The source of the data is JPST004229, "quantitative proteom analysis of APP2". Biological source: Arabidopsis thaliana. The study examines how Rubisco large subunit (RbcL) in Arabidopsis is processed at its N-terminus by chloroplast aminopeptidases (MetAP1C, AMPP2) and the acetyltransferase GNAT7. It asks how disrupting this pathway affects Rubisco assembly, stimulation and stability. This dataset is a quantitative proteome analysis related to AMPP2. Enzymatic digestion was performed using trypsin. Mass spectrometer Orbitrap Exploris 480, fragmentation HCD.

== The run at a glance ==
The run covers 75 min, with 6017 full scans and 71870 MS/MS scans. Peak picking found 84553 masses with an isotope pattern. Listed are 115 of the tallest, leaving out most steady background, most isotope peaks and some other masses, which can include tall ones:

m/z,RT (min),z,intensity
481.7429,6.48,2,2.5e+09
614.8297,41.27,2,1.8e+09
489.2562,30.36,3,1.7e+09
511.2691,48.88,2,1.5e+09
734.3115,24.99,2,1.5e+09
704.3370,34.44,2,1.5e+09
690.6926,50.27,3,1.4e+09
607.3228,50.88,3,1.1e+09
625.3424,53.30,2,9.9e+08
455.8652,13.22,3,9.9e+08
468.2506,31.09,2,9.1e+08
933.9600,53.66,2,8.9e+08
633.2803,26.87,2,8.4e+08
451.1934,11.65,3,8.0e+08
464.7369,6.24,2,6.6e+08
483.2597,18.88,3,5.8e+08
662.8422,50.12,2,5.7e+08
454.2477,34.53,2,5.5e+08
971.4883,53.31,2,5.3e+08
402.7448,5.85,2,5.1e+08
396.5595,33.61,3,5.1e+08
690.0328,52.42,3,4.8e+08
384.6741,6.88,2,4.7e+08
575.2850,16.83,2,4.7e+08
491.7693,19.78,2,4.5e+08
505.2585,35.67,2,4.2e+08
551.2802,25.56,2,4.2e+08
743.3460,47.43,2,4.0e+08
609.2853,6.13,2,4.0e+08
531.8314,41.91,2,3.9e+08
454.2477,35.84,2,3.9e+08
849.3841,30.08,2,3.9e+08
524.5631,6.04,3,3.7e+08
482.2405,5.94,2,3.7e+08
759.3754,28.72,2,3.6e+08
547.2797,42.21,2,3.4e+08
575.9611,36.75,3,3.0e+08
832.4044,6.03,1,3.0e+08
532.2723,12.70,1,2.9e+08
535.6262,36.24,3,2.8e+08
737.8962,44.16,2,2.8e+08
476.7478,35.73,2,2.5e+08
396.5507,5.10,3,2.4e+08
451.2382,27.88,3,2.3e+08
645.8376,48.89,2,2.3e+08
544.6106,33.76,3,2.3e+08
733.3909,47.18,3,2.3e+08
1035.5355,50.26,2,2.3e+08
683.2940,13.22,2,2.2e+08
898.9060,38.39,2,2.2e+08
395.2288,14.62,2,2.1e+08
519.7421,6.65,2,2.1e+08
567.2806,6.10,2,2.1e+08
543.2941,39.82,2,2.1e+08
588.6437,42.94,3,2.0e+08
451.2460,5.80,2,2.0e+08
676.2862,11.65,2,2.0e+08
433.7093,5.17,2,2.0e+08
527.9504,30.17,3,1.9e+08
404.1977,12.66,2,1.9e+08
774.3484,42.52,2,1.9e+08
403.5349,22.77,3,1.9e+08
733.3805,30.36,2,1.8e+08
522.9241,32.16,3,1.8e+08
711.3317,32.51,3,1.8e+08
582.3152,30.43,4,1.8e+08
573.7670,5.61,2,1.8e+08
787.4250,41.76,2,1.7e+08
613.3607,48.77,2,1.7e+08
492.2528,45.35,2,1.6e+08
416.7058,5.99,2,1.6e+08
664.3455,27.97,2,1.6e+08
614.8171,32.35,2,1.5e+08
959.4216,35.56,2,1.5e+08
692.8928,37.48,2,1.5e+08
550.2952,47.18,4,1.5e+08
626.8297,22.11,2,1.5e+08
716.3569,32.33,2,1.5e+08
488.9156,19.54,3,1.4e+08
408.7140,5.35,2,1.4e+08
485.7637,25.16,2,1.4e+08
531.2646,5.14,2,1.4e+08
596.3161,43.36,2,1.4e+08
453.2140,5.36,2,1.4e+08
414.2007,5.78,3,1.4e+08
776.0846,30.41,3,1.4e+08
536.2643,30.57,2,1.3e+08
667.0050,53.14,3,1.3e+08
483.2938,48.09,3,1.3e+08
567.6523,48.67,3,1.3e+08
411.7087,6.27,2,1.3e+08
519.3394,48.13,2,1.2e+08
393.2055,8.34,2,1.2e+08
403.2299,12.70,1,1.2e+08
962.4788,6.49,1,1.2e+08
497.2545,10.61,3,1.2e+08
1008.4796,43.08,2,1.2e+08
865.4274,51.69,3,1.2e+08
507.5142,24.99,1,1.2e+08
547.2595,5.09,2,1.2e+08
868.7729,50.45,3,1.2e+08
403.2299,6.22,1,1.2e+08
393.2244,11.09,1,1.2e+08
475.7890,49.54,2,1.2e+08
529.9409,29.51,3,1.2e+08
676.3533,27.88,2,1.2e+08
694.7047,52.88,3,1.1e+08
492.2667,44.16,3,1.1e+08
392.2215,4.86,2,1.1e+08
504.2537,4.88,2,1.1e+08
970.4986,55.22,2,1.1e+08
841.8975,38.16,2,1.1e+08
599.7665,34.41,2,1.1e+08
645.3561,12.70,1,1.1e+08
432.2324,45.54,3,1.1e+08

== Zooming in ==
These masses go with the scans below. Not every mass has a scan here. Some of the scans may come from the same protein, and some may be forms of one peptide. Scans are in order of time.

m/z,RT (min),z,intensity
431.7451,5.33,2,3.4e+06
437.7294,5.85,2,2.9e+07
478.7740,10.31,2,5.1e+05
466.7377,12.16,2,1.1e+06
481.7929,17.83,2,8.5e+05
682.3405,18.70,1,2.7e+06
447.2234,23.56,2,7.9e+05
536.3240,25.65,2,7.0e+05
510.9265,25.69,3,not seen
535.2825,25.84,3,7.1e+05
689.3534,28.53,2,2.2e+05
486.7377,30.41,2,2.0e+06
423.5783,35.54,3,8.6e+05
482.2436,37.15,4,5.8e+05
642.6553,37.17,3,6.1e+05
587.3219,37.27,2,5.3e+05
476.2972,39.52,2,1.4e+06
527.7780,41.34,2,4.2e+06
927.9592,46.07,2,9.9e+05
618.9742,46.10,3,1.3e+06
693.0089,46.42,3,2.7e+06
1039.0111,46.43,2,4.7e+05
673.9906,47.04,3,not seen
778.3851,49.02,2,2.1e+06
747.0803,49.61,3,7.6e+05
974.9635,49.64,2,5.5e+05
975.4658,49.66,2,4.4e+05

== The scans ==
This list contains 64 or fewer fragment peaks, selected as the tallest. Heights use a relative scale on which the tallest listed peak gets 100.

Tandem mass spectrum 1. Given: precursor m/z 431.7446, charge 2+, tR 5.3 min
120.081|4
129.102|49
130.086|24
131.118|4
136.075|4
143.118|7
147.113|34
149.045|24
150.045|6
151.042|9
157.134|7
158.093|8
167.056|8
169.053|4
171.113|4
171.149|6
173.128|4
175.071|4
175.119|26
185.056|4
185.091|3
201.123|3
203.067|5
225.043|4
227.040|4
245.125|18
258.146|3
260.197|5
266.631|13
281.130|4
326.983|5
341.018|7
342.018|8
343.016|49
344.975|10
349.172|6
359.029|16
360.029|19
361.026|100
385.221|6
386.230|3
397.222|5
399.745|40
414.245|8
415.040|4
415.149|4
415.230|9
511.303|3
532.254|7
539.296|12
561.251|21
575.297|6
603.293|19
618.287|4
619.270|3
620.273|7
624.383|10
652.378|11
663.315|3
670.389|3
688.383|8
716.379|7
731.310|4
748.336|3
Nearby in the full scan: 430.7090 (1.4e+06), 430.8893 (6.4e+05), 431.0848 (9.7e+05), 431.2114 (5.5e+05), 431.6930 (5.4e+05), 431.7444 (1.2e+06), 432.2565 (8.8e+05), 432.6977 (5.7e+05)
Fragment ions:
y_1	147.113
y_2	260.197
b_3	385.221
b_4	532.254
b_4++	266.631
b_5	603.293
b_6	716.379
y_1-H2O	129.102
y_1-NH3	130.086
b_5-CH4SO	539.296
b_6-CH4SO	652.378
a_5	575.297
a_6	688.383
parent-CH4SO++	399.745
Leading candidate: RVEM(ox)ALK
Confidence: high, 90%

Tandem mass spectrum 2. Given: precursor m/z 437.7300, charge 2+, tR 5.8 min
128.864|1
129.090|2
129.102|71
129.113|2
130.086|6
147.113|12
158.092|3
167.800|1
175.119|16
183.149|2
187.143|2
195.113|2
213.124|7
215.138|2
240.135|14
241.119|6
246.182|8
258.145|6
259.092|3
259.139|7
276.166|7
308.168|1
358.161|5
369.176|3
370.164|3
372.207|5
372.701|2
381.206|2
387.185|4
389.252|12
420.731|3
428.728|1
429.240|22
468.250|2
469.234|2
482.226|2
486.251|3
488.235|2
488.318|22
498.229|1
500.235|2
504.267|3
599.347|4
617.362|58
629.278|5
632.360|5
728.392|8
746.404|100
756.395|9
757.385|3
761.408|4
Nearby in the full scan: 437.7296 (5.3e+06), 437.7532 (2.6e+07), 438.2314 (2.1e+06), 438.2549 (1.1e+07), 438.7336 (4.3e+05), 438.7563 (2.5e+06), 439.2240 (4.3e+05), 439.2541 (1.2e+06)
Fragment ions:
y_1	147.113
y_2	246.182
y_4	504.267
y_5	632.360
y_6	761.408
y_6++	381.206
b_4	500.235
b_5	629.278
y_1-H2O	129.102
y_1-NH3	130.086
y_4-H2O	486.251
y_5-NH3++	308.168
b_4-H2O	482.226
parent-H2O++	428.728
Leading candidate: (ac)-AEKEEVK
Confidence: high, 90%

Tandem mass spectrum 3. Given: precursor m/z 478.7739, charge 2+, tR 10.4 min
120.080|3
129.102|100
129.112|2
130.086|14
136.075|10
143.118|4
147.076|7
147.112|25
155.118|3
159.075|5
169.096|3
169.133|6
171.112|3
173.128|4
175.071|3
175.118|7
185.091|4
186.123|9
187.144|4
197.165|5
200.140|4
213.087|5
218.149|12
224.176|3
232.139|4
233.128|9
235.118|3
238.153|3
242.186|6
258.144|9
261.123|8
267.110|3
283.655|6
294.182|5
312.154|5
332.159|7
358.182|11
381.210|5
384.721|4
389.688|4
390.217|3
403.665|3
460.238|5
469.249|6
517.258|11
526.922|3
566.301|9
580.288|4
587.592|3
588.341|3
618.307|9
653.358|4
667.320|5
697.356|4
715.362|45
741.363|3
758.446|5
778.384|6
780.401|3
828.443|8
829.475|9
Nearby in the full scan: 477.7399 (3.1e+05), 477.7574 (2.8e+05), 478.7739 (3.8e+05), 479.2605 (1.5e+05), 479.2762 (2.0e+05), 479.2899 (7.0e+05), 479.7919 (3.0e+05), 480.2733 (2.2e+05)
Fragment ions:
y_1	147.112
y_4	460.238
y_5	517.258
y_6	618.307
y_7	715.362
y_7++	358.182
y_8	828.443
b_2	242.186
y_1-H2O	129.102
y_1-NH3	130.086
y_2-H2O	258.144
y_7-H2O	697.356
b_2-H2O	224.176
Leading candidate: KLPTGPSEK
Confidence: very high, 98%

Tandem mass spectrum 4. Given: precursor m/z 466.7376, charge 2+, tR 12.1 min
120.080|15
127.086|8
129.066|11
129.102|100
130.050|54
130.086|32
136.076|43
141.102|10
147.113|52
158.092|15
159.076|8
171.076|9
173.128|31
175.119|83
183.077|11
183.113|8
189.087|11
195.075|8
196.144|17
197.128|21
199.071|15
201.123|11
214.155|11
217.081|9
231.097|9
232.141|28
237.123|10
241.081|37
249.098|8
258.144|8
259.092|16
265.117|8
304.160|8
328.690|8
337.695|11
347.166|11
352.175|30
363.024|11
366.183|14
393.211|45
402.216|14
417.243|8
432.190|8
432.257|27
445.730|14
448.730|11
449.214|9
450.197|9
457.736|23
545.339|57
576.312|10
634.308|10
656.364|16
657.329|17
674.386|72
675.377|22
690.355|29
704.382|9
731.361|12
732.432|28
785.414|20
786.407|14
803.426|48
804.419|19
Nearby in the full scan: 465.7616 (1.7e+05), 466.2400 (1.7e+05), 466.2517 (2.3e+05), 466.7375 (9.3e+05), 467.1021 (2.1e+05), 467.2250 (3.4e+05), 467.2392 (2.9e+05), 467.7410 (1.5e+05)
Fragment ions:
y_1	147.113
y_3	432.257
y_4	545.339
y_5	674.386
y_5++	337.695
y_6	803.426
y_6++	402.216
b_1	130.050
b_2	259.092
y_1-H2O	129.102
y_1-NH3	130.086
y_2-H2O	258.144
y_5-H2O++	328.690
y_6-H2O	785.414
y_6-NH3	786.407
y_6-H2O++	393.211
b_2-H2O	241.081
a_2	231.097
parent-H2O++	457.736
Leading candidate: (ac)-SEEIREK
Confidence: very high, 98%

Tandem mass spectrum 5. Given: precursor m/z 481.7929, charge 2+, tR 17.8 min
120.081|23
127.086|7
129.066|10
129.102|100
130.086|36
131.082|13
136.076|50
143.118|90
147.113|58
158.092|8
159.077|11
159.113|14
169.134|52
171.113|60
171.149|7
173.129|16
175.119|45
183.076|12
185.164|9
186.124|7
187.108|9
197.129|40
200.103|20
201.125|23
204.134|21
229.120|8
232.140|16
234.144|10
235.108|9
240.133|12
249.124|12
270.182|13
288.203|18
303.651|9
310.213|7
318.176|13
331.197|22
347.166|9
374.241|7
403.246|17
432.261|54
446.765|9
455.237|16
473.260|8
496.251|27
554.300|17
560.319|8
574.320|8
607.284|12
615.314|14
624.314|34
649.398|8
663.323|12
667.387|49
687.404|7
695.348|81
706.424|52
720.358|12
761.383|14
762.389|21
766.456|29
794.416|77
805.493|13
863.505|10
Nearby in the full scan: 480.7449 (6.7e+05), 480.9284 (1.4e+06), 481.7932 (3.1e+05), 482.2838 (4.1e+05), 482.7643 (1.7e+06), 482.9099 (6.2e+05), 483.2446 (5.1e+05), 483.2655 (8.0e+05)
Fragment ions:
y_1	147.113
y_2	204.134
y_3	318.176
y_4	455.237
y_5	554.300
y_6	667.387
y_7	766.456
y_8	863.505
y_8++	432.261
b_2	197.129
y_1-H2O	129.102
y_1-NH3	130.086
y_2-H2O	186.124
y_2-NH3	187.108
a_2	169.134
internal-PVL	310.213
Leading candidate: VPVLVHNGK
Confidence: very high, 99%
Another precursor seems to contribute: AVVAQSYAR (2+), giving b_2 171.113, y_1 175.119, b_3 270.182, y_4 496.251, y_5 624.314, y_6 695.348, y_7 794.416

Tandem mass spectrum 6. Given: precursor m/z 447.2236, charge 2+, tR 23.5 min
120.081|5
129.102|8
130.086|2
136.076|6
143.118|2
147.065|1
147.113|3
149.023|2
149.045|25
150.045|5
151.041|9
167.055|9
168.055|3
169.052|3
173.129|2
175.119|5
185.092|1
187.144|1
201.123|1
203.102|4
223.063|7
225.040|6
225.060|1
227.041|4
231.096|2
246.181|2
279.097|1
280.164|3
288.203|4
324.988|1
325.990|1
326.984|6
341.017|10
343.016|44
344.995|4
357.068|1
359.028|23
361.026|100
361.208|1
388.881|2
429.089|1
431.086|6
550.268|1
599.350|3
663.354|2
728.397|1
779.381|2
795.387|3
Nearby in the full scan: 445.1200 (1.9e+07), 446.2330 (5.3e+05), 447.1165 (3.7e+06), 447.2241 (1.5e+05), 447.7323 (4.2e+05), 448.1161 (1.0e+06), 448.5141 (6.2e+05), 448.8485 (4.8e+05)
Fragment ions:
y_1	175.119
y_2	288.203
y_4	550.268
y_5	663.354
b_2	231.096
y_5-CH4SO	599.350
y_6-CH4SO	728.397
a_2	203.102
Leading candidate: TELM(ox)DLR
Confidence: high, 90%

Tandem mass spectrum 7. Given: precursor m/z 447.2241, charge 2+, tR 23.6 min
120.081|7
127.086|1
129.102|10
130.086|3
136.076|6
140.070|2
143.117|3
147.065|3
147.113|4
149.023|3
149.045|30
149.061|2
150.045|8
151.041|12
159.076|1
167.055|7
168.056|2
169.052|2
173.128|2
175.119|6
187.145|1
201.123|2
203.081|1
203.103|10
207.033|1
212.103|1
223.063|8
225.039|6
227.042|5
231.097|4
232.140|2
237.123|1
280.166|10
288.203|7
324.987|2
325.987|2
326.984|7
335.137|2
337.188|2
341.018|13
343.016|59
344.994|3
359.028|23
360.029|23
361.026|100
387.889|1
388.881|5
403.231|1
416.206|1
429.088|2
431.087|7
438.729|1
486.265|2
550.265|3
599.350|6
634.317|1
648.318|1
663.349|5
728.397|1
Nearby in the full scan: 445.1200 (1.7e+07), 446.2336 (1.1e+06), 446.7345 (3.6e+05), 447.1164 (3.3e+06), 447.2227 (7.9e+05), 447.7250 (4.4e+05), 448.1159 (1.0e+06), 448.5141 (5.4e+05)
Same precursor as scan 6 and at about the same time. Recurring here: scan 6's b_2, y_1, y_2, y_4 and y_5.
Fragment ions:
y_1	175.119
y_2	288.203
y_3	403.231
y_4	550.265
y_5	663.349
b_2	231.097
y_4-CH4SO	486.265
y_5-CH4SO	599.350
y_6-CH4SO	728.397
a_2	203.103
Leading candidate: TELM(ox)DLR
Confidence: high, 90%

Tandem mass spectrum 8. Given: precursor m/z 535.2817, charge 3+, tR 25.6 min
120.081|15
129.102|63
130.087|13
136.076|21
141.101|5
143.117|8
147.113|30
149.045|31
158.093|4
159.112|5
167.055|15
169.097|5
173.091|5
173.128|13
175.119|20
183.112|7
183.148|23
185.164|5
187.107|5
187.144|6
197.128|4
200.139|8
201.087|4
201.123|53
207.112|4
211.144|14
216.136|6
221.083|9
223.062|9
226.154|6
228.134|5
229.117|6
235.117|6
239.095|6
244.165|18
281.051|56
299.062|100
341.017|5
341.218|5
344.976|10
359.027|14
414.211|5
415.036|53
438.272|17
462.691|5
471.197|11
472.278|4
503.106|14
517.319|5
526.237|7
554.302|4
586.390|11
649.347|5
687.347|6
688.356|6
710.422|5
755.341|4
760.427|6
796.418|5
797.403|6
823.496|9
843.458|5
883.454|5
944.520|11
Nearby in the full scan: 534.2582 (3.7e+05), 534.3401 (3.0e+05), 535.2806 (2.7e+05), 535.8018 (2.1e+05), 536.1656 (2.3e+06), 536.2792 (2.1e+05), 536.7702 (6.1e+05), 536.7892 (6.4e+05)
Fragment ions:
y_1	147.113
y_2	244.165
y_3	341.218
y_4	438.272
y_7	760.427
y_9	944.520
y_13++	688.356
b_2	229.117
y_1-H2O	129.102
y_1-NH3	130.087
y_2-H2O	226.154
a_2	201.123
Leading candidate: DLTDSKPSPPQPPPK
Confidence: very high, 99%

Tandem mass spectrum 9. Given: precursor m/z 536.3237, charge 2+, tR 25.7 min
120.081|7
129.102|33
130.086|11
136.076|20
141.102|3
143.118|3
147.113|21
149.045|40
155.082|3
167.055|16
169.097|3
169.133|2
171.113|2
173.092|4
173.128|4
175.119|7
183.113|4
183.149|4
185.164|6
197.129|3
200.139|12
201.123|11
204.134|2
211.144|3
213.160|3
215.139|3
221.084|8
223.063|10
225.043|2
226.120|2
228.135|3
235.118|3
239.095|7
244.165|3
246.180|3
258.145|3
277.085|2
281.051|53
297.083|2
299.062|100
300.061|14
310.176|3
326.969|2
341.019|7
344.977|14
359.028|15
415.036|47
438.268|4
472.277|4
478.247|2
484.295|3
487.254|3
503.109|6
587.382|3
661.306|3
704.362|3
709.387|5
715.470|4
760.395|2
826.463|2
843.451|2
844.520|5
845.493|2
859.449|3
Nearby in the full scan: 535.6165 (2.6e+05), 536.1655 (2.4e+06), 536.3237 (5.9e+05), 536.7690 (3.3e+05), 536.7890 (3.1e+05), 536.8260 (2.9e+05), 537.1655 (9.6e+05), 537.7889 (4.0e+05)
Fragment ions:
y_1	147.113
y_2	246.180
y_5	587.382
y_6	715.470
y_7	844.520
b_2	228.135
b_7	826.463
y_1-H2O	129.102
y_1-NH3	130.086
a_2	200.139
Leading candidate: NLEKVEIVK
Confidence: high, 90%

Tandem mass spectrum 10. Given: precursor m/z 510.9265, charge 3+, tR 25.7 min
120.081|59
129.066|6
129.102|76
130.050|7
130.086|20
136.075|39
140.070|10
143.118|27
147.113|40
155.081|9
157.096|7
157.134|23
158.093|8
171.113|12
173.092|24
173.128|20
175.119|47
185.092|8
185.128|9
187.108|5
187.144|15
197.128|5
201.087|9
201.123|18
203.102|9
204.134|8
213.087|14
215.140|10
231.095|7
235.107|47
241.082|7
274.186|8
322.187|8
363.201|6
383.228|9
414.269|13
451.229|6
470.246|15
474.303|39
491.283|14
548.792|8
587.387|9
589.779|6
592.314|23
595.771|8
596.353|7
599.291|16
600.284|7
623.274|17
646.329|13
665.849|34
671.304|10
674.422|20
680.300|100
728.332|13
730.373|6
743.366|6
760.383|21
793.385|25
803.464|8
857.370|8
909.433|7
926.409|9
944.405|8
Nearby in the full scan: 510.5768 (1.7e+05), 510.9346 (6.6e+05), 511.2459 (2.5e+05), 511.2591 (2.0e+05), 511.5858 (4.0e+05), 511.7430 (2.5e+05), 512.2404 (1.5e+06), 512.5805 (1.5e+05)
Fragment ions:
y_1	175.119
y_6	596.353
y_9++	491.283
y_10++	548.792
y_11++	592.314
y_12++	665.849
y_13++	730.373
b_2	201.087
y_1-NH3	158.093
a_2	173.092
F immonium	120.081
Leading candidate: AEFSDTQRPGGPLR
Confidence: very high, 99%

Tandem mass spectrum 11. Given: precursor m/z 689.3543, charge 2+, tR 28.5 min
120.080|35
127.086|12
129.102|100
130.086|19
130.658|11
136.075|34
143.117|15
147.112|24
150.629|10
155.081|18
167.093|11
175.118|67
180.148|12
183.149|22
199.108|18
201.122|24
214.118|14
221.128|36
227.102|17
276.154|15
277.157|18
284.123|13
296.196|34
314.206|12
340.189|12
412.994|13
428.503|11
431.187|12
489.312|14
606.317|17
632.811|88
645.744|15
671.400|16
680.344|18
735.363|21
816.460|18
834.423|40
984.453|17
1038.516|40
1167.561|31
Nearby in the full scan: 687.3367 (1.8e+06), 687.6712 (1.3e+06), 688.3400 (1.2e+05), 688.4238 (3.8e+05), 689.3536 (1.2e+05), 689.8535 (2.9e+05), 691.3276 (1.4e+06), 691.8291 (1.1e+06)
Fragment ions:
y_1	175.118
y_5	606.317
y_6	735.363
y_7	834.423
y_9	1038.516
y_10	1167.561
y_11++	632.811
b_3	340.189
a_2	183.149
parent-H2O++	680.344
internal-PE-CO	199.108
internal-PE	227.102
internal-PEG	284.123
F immonium	120.080
Leading candidate: LPEGFVESTKDR
Confidence: very high, 99%

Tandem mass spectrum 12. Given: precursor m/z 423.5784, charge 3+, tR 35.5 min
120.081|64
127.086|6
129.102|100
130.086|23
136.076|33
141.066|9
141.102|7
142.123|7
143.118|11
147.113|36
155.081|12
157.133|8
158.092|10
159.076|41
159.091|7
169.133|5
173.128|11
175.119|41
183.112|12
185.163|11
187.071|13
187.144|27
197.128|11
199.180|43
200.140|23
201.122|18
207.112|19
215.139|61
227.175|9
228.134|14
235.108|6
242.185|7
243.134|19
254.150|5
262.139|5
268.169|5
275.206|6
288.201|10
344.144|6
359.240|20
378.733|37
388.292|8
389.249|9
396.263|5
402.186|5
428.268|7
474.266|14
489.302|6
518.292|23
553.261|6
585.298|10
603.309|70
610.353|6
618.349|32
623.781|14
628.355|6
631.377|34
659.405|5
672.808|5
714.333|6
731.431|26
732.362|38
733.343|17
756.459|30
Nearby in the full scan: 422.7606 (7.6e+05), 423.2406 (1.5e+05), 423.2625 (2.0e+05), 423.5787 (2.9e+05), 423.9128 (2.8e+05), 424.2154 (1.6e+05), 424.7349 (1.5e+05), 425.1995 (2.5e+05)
Fragment ions:
y_1	147.113
y_2	262.139
y_4	489.302
y_6	659.405
y_7	756.459
y_7++	378.733
y_8++	428.268
b_2	187.071
y_1-H2O	129.102
y_1-NH3	130.086
a_2	159.076
Leading candidate: DANIVPGIKVDK
Confidence: very high, 99%

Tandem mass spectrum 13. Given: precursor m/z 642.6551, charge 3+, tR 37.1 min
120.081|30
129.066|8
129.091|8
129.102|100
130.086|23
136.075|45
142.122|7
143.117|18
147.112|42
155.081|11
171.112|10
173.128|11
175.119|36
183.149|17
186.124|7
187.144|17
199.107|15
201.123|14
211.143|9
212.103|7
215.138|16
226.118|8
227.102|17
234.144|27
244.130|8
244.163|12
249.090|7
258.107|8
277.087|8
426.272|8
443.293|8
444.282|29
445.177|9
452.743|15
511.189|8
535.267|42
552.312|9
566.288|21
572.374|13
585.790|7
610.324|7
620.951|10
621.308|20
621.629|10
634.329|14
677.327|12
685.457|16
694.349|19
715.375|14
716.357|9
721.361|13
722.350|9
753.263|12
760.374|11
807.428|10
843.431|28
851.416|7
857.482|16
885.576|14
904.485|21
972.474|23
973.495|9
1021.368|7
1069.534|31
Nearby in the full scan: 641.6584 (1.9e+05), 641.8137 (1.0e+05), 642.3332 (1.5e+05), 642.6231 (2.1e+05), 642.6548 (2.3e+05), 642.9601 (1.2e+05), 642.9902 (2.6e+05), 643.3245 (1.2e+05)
Fragment ions:
y_1	147.112
y_2	234.144
y_4	444.282
y_5	572.374
y_6	685.457
y_8	885.576
y_8++	443.293
b_2	277.087
y_1-H2O	129.102
y_1-NH3	130.086
y_4-H2O	426.272
a_2	249.090
Y immonium	136.075
Leading candidate: M(ox)EDDKDYGASLLKPISK
Confidence: high, 90%

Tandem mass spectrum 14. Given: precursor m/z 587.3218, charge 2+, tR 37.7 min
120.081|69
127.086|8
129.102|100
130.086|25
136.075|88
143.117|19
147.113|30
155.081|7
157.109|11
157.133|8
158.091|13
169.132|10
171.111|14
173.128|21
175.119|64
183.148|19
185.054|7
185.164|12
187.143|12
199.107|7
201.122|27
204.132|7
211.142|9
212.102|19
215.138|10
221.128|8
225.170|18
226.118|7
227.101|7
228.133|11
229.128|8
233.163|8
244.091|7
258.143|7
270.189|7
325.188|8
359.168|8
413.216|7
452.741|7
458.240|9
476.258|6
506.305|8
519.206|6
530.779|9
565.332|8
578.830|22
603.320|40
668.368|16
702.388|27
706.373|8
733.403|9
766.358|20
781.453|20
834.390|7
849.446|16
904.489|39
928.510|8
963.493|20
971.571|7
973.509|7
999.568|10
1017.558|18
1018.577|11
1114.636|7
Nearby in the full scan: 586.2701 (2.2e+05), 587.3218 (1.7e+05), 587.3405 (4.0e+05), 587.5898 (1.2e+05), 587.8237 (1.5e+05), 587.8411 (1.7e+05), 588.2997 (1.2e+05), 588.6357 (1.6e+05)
Fragment ions:
y_1	175.119
y_7	603.320
y_8	702.388
y_9	849.446
y_10	963.493
y_11++	530.779
b_2	211.142
b_3	325.188
y_1-H2O	157.109
y_1-NH3	158.091
y_2-NH3	229.128
y_5-NH3	458.240
a_2	183.148
internal-VGA	228.133
internal-PNF	359.168
F immonium	120.081
Leading candidate: IPNFVGASAAAR
Confidence: very high, 99%

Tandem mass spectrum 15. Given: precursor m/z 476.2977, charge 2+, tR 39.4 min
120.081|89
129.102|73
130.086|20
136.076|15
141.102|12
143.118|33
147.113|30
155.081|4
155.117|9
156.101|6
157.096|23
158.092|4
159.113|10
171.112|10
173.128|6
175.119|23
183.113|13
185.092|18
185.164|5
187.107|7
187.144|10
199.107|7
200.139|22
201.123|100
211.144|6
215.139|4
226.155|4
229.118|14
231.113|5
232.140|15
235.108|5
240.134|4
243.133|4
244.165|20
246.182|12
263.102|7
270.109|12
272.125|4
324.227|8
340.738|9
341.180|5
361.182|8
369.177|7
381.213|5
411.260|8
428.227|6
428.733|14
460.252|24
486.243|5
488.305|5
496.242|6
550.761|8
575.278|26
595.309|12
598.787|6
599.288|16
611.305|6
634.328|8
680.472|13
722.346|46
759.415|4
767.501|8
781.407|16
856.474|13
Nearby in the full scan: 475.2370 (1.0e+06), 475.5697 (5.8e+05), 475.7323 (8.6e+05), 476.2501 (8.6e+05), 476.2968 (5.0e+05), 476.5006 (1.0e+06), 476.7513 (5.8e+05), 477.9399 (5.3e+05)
Fragment ions:
y_1	147.113
y_2	244.165
y_6	680.472
y_6++	340.738
y_7	767.501
b_2	185.092
b_3	272.125
b_4	369.177
y_1-H2O	129.102
y_1-NH3	130.086
y_2-H2O	226.155
a_2	157.096
a_4	341.180
Leading candidate: SPSPLLLPK
Confidence: very high, 99%
Another precursor seems to contribute: GLSVVDSFK (2+), giving b_2 171.112, y_3 381.213, y_4 496.242, y_5 595.309, y_7 781.407

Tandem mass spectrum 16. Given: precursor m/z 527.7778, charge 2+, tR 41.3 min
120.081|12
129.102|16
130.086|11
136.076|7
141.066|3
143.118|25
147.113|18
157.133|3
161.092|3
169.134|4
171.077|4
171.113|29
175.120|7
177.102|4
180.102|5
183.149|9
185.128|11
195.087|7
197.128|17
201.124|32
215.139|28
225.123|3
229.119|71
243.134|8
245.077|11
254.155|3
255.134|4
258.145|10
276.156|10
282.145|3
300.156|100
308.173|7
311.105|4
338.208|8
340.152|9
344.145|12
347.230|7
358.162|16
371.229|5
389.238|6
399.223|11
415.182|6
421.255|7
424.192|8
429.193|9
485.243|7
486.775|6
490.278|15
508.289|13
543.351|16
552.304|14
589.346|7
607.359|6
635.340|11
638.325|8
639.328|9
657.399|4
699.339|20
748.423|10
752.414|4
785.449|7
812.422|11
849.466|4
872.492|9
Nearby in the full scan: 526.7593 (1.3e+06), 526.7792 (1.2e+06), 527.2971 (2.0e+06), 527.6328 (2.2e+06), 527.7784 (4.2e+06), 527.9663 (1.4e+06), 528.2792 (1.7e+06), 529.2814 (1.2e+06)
Fragment ions:
y_1	147.113
y_2	276.156
y_3	389.238
y_4	552.304
y_5	699.339
y_6	812.422
b_2	243.134
y_1-H2O	129.102
y_1-NH3	130.086
y_2-H2O	258.145
y_3-H2O	371.229
y_5-CH4SO	635.340
y_6-CH4SO	748.423
b_2-H2O	225.123
b_3-H2O	338.208
b_4-H2O	485.243
a_2	215.139
internal-IM(ox)Y	424.192
Y immonium	136.076
Leading candidate: ELIM(ox)YLEK
Confidence: very high, 99%

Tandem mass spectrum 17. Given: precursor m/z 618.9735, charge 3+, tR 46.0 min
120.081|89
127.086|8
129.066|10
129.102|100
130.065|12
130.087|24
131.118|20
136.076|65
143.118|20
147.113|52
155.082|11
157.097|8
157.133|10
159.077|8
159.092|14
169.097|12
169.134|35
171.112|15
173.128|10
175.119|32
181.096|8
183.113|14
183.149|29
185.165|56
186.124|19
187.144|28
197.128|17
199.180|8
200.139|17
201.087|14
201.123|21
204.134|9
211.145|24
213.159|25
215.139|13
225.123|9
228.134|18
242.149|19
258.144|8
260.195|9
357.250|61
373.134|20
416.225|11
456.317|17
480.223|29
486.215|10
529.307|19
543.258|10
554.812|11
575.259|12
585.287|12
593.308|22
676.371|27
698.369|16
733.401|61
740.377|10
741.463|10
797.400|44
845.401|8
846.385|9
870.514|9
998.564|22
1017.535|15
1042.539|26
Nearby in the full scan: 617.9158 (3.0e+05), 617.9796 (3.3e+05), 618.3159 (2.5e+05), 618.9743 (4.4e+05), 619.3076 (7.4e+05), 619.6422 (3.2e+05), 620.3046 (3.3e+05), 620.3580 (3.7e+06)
Fragment ions:
y_1	175.119
y_4	480.223
y_5	593.308
y_6	740.377
y_7	797.400
b_2	213.159
b_5	585.287
b_6	698.369
b_7	845.401
y_4-CH4SO	416.225
y_5-CH4SO	529.307
y_7-CH4SO	733.401
a_2	185.165
internal-DEQ	373.134
internal-DEQI	486.215
F immonium	120.081
Leading candidate: LVDEQIM(ox)NVGFISM(ox)AR
Confidence: very high, 99%

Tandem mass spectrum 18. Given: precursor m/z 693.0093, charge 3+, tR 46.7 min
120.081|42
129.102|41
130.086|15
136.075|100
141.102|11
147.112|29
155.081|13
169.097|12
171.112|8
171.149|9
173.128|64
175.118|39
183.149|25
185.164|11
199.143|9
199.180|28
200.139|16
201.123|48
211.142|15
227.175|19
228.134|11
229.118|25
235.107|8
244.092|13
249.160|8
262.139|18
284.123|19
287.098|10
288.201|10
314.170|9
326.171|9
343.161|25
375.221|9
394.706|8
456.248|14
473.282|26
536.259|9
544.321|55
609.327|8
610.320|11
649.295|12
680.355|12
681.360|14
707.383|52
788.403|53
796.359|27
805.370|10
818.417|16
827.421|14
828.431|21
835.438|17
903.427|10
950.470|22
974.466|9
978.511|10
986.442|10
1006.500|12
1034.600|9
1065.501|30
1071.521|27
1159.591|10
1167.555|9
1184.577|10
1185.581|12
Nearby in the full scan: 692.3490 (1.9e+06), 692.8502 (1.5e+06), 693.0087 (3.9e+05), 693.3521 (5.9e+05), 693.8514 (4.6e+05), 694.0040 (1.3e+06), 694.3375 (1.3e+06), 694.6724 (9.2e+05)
Fragment ions:
y_1	175.118
y_7	788.403
y_7++	394.706
y_8	903.427
y_9	974.466
y_10	1071.521
y_10++	536.259
b_6	649.295
b_7	796.359
b_9	1006.500
F immonium	120.081
Leading candidate: KFSNGDFPLPADPNSAPFR
Confidence: high, 90%

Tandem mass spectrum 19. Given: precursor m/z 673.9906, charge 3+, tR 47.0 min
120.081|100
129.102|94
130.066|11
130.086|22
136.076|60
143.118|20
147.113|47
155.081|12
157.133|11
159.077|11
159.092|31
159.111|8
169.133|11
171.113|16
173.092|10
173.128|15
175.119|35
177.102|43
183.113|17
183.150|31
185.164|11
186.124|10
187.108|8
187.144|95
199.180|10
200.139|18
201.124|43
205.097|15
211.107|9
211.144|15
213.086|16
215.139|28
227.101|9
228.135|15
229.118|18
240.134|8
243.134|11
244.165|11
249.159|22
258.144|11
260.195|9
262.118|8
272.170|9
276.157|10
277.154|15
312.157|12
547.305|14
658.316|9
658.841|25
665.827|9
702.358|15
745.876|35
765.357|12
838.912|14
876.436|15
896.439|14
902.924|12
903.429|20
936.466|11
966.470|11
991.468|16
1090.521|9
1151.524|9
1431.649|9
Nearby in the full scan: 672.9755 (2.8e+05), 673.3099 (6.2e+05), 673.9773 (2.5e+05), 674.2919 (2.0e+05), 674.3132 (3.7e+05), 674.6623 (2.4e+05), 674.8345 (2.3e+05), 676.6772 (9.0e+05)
Fragment ions:
y_1	175.119
y_8	966.470
y_11++	658.841
y_12++	702.358
y_13++	745.876
y_14++	838.912
b_2	229.118
b_2-H2O	211.107
a_2	201.124
F immonium	120.081
W immonium	159.092
Leading candidate: EVDWSSPPRPPSEFFSR
Confidence: high, 90%

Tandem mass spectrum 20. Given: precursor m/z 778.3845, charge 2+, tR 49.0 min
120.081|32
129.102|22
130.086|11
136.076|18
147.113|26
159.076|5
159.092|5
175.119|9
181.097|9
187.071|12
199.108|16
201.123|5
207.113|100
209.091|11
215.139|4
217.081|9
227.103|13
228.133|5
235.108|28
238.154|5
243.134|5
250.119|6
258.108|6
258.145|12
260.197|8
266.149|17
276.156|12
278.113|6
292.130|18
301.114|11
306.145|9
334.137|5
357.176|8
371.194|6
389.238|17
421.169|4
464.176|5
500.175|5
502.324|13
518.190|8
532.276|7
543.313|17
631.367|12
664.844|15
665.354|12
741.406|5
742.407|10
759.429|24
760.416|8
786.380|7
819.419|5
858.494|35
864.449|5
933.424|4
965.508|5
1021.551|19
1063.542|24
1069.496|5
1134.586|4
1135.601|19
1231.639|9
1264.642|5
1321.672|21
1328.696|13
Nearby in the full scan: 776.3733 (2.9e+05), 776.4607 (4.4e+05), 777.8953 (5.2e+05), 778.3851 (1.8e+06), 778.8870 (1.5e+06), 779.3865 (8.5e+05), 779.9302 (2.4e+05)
Fragment ions:
y_1	147.113
y_2	276.156
y_3	389.238
y_4	502.324
y_5	631.367
y_6	759.429
y_7	858.494
y_8	1021.551
y_9	1135.601
y_10	1264.642
y_11	1321.672
b_2	235.108
b_3	292.130
b_4	421.169
y_1-H2O	129.102
y_1-NH3	130.086
y_2-H2O	258.145
b_5-NH3	518.190
a_2	207.113
internal-GE-CO	159.076
internal-GE	187.071
internal-EI-CO	215.139
internal-VQ	228.133
internal-EI	243.134
internal-NY-CO	250.119
internal-QE	258.108
internal-NY	278.113
internal-GEN	301.114
internal-VQE	357.176
internal-QEI	371.194
internal-GENY	464.176
F immonium	120.081
Y immonium	136.076
Leading candidate: SFGENYVQEIIEK
Confidence: very high, 99%
Another precursor seems to contribute: EPPPAPFFEPGELK (2+), giving b_2 227.103, y_2 260.197, y_5 543.313, y_9 1063.542, y_10 1134.586, y_11 1231.639, y_12 1328.696

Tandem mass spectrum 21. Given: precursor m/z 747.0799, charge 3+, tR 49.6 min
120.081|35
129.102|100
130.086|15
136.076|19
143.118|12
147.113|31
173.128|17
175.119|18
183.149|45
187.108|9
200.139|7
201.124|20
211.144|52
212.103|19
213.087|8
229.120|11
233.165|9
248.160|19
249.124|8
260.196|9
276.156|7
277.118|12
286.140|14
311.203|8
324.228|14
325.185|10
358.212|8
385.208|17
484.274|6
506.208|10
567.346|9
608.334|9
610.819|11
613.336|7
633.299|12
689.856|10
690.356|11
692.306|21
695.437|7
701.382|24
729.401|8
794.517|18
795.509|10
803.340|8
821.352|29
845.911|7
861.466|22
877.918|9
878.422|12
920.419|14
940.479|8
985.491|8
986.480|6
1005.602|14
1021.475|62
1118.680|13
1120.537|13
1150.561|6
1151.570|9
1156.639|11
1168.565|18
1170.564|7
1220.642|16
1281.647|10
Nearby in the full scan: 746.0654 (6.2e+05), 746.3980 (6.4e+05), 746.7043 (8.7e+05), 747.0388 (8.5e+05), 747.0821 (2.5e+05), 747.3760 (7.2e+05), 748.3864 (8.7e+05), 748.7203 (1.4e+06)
Fragment ions:
y_1	147.113
y_2	276.156
y_4	506.208
y_6	692.306
y_7	821.352
y_8	920.419
y_9	1021.475
y_10	1120.537
b_7	695.437
b_8	794.517
b_10	1005.602
b_11	1118.680
y_1-H2O	129.102
y_1-NH3	130.086
y_7-H2O	803.340
b_2-NH3	211.144
b_6-NH3++	311.203
internal-PLL	324.228
internal-PNL	325.185
internal-PLLSGV	567.346
Leading candidate: VKPLLSGVPNLVTVESVDDEK via the M+1 peak
Confidence: very high, 99%

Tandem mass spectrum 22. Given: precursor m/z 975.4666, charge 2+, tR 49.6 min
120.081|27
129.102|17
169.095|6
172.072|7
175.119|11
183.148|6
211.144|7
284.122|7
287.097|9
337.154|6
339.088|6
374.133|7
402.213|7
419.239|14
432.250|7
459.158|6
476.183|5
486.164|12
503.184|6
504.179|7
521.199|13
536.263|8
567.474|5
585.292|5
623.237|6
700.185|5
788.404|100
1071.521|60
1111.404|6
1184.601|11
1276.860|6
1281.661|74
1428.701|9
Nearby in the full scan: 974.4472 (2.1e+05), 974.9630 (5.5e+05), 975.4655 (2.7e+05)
Fragment ions:
y_1	175.119
y_3	419.239
y_7	788.404
y_10	1071.521
y_10++	536.263
y_11	1184.601
y_12	1281.661
b_5	521.199
y_3-NH3	402.213
b_5-H2O	503.184
internal-PA	169.095
internal-NG	172.072
internal-PL-CO	183.148
internal-PL	211.144
internal-PAD	284.122
internal-NGD	287.097
internal-SNGD	374.133
F immonium	120.081
Leading candidate: FSNGDFPLPADPNSAPFR via the M+1 peak
Confidence: high, 90%

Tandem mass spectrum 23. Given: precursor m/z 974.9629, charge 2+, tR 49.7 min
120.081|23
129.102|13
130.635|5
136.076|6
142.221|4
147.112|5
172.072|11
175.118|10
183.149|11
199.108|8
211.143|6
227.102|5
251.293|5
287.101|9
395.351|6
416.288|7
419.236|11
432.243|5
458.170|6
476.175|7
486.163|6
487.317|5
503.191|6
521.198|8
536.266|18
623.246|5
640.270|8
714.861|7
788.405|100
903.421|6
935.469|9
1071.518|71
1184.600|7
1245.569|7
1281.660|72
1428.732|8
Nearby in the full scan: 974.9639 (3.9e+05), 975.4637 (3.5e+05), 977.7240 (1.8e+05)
Compared with scan 18, this peptide measures about 128.09 Da lighter. The peaks in common include scan 18's y_1, y_7, y_8, y_10 and y_10++. Moved by the same mass: scan 18's b_6 to 521.198 (b_5 here).
Fragment ions:
y_1	175.118
y_3	419.236
y_7	788.405
y_8	903.421
y_10	1071.518
y_10++	536.266
y_11	1184.600
y_12	1281.660
y_13	1428.732
y_13++	714.861
b_5	521.198
b_5-H2O	503.191
internal-NG	172.072
internal-PL-CO	183.149
internal-PL	211.143
F immonium	120.081
Leading candidate: FSNGDFPLPADPNSAPFR
Confidence: high, 90%

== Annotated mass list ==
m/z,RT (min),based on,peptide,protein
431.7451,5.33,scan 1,RVEM(ox)ALK,GSTU5 (or a close relative)
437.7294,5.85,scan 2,(ac)-AEKEEVK,GSTU5
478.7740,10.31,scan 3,KLPTGPSEK,COG0212
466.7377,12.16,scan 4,(ac)-SEEIREK,DUF7733 domain-containing protein (A0A178U9Q7)
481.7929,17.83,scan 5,VPVLVHNGK,GSTU5 (or a close relative)
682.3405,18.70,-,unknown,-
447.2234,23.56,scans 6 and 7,TELM(ox)DLR,PBF1
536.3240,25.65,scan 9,NLEKVEIVK,GSTU5
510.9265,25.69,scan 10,AEFSDTQRPGGPLR,DUF7733 domain-containing protein (A0A178U9Q7)
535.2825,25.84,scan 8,DLTDSKPSPPQPPPK,DUF7733 domain-containing protein (A0A178U9Q7)
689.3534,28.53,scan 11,LPEGFVESTKDR,UGT74B1
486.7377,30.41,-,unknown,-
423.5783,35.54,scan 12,DANIVPGIKVDK,FBA3
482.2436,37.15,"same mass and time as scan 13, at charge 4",M(ox)EDDKDYGASLLKPISK,UGT74B1
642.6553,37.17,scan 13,M(ox)EDDKDYGASLLKPISK,UGT74B1
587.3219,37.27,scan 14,IPNFVGASAAAR,COG0212
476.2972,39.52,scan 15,SPSPLLLPK,PBF1
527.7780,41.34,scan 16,ELIM(ox)YLEK,GSTU5
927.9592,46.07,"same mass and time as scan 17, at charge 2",LVDEQIM(ox)NVGFISM(ox)AR,GSTU5
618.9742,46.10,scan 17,LVDEQIM(ox)NVGFISM(ox)AR,GSTU5
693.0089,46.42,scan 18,KFSNGDFPLPADPNSAPFR,UGT74B1
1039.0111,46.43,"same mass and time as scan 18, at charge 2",KFSNGDFPLPADPNSAPFR,UGT74B1
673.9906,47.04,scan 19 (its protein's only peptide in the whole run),EVDWSSPPRPPSEFFSR,PRA1A1 (rests on one peptide)
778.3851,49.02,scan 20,SFGENYVQEIIEK,Pyridoxal phosphate homeostasis protein (Q944L8)
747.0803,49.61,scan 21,VKPLLSGVPNLVTVESVDDEK via the M+1 peak,Pyridoxal phosphate homeostasis protein (Q944L8)
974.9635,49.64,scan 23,FSNGDFPLPADPNSAPFR,UGT74B1
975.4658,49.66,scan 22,FSNGDFPLPADPNSAPFR via the M+1 peak,UGT74B1

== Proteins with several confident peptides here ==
- Scans 1, 2, 5, 9, 16 and 17: 6 peptides of Glutathione S-transferase U5 (GSTU5, P46421). These scans cover residues 2-8, 20-26, 56-64, 102-117, 132-139 and 193-201 of its 224 residues. 2 of the peptides could also come from a close relative.
- Scans 3 and 14: 2 peptides of 5-formyltetrahydrofolate cyclo-ligase-like protein COG0212 (COG0212, Q9SRE0). These scans cover residues 119-130 and 336-344 of its 354 residues.
- Scans 4, 8 and 10: 3 peptides of DUF7733 domain-containing protein (At5g23920, A0A178U9Q7). These scans cover residues 2-23 and 173-186 of its 229 residues.
- Scans 6, 7 and 15: 2 peptides of Proteasome subunit beta type-1 (PBF1, P42742). These scans cover residues 161-169 and 215-221 of its 223 residues.
- Scans 11, 13, 18, 22 and 23: 4 peptides of UDP-glycosyltransferase 74B1 (UGT74B1, O48676). These scans cover residues 146-164, 247-263 and 319-330 of its 460 residues.
- Scans 20 and 21: 2 peptides of Pyridoxal phosphate homeostasis protein (At1g11930, Q944L8). These scans cover residues 72-84 and 105-125 of its 257 residues.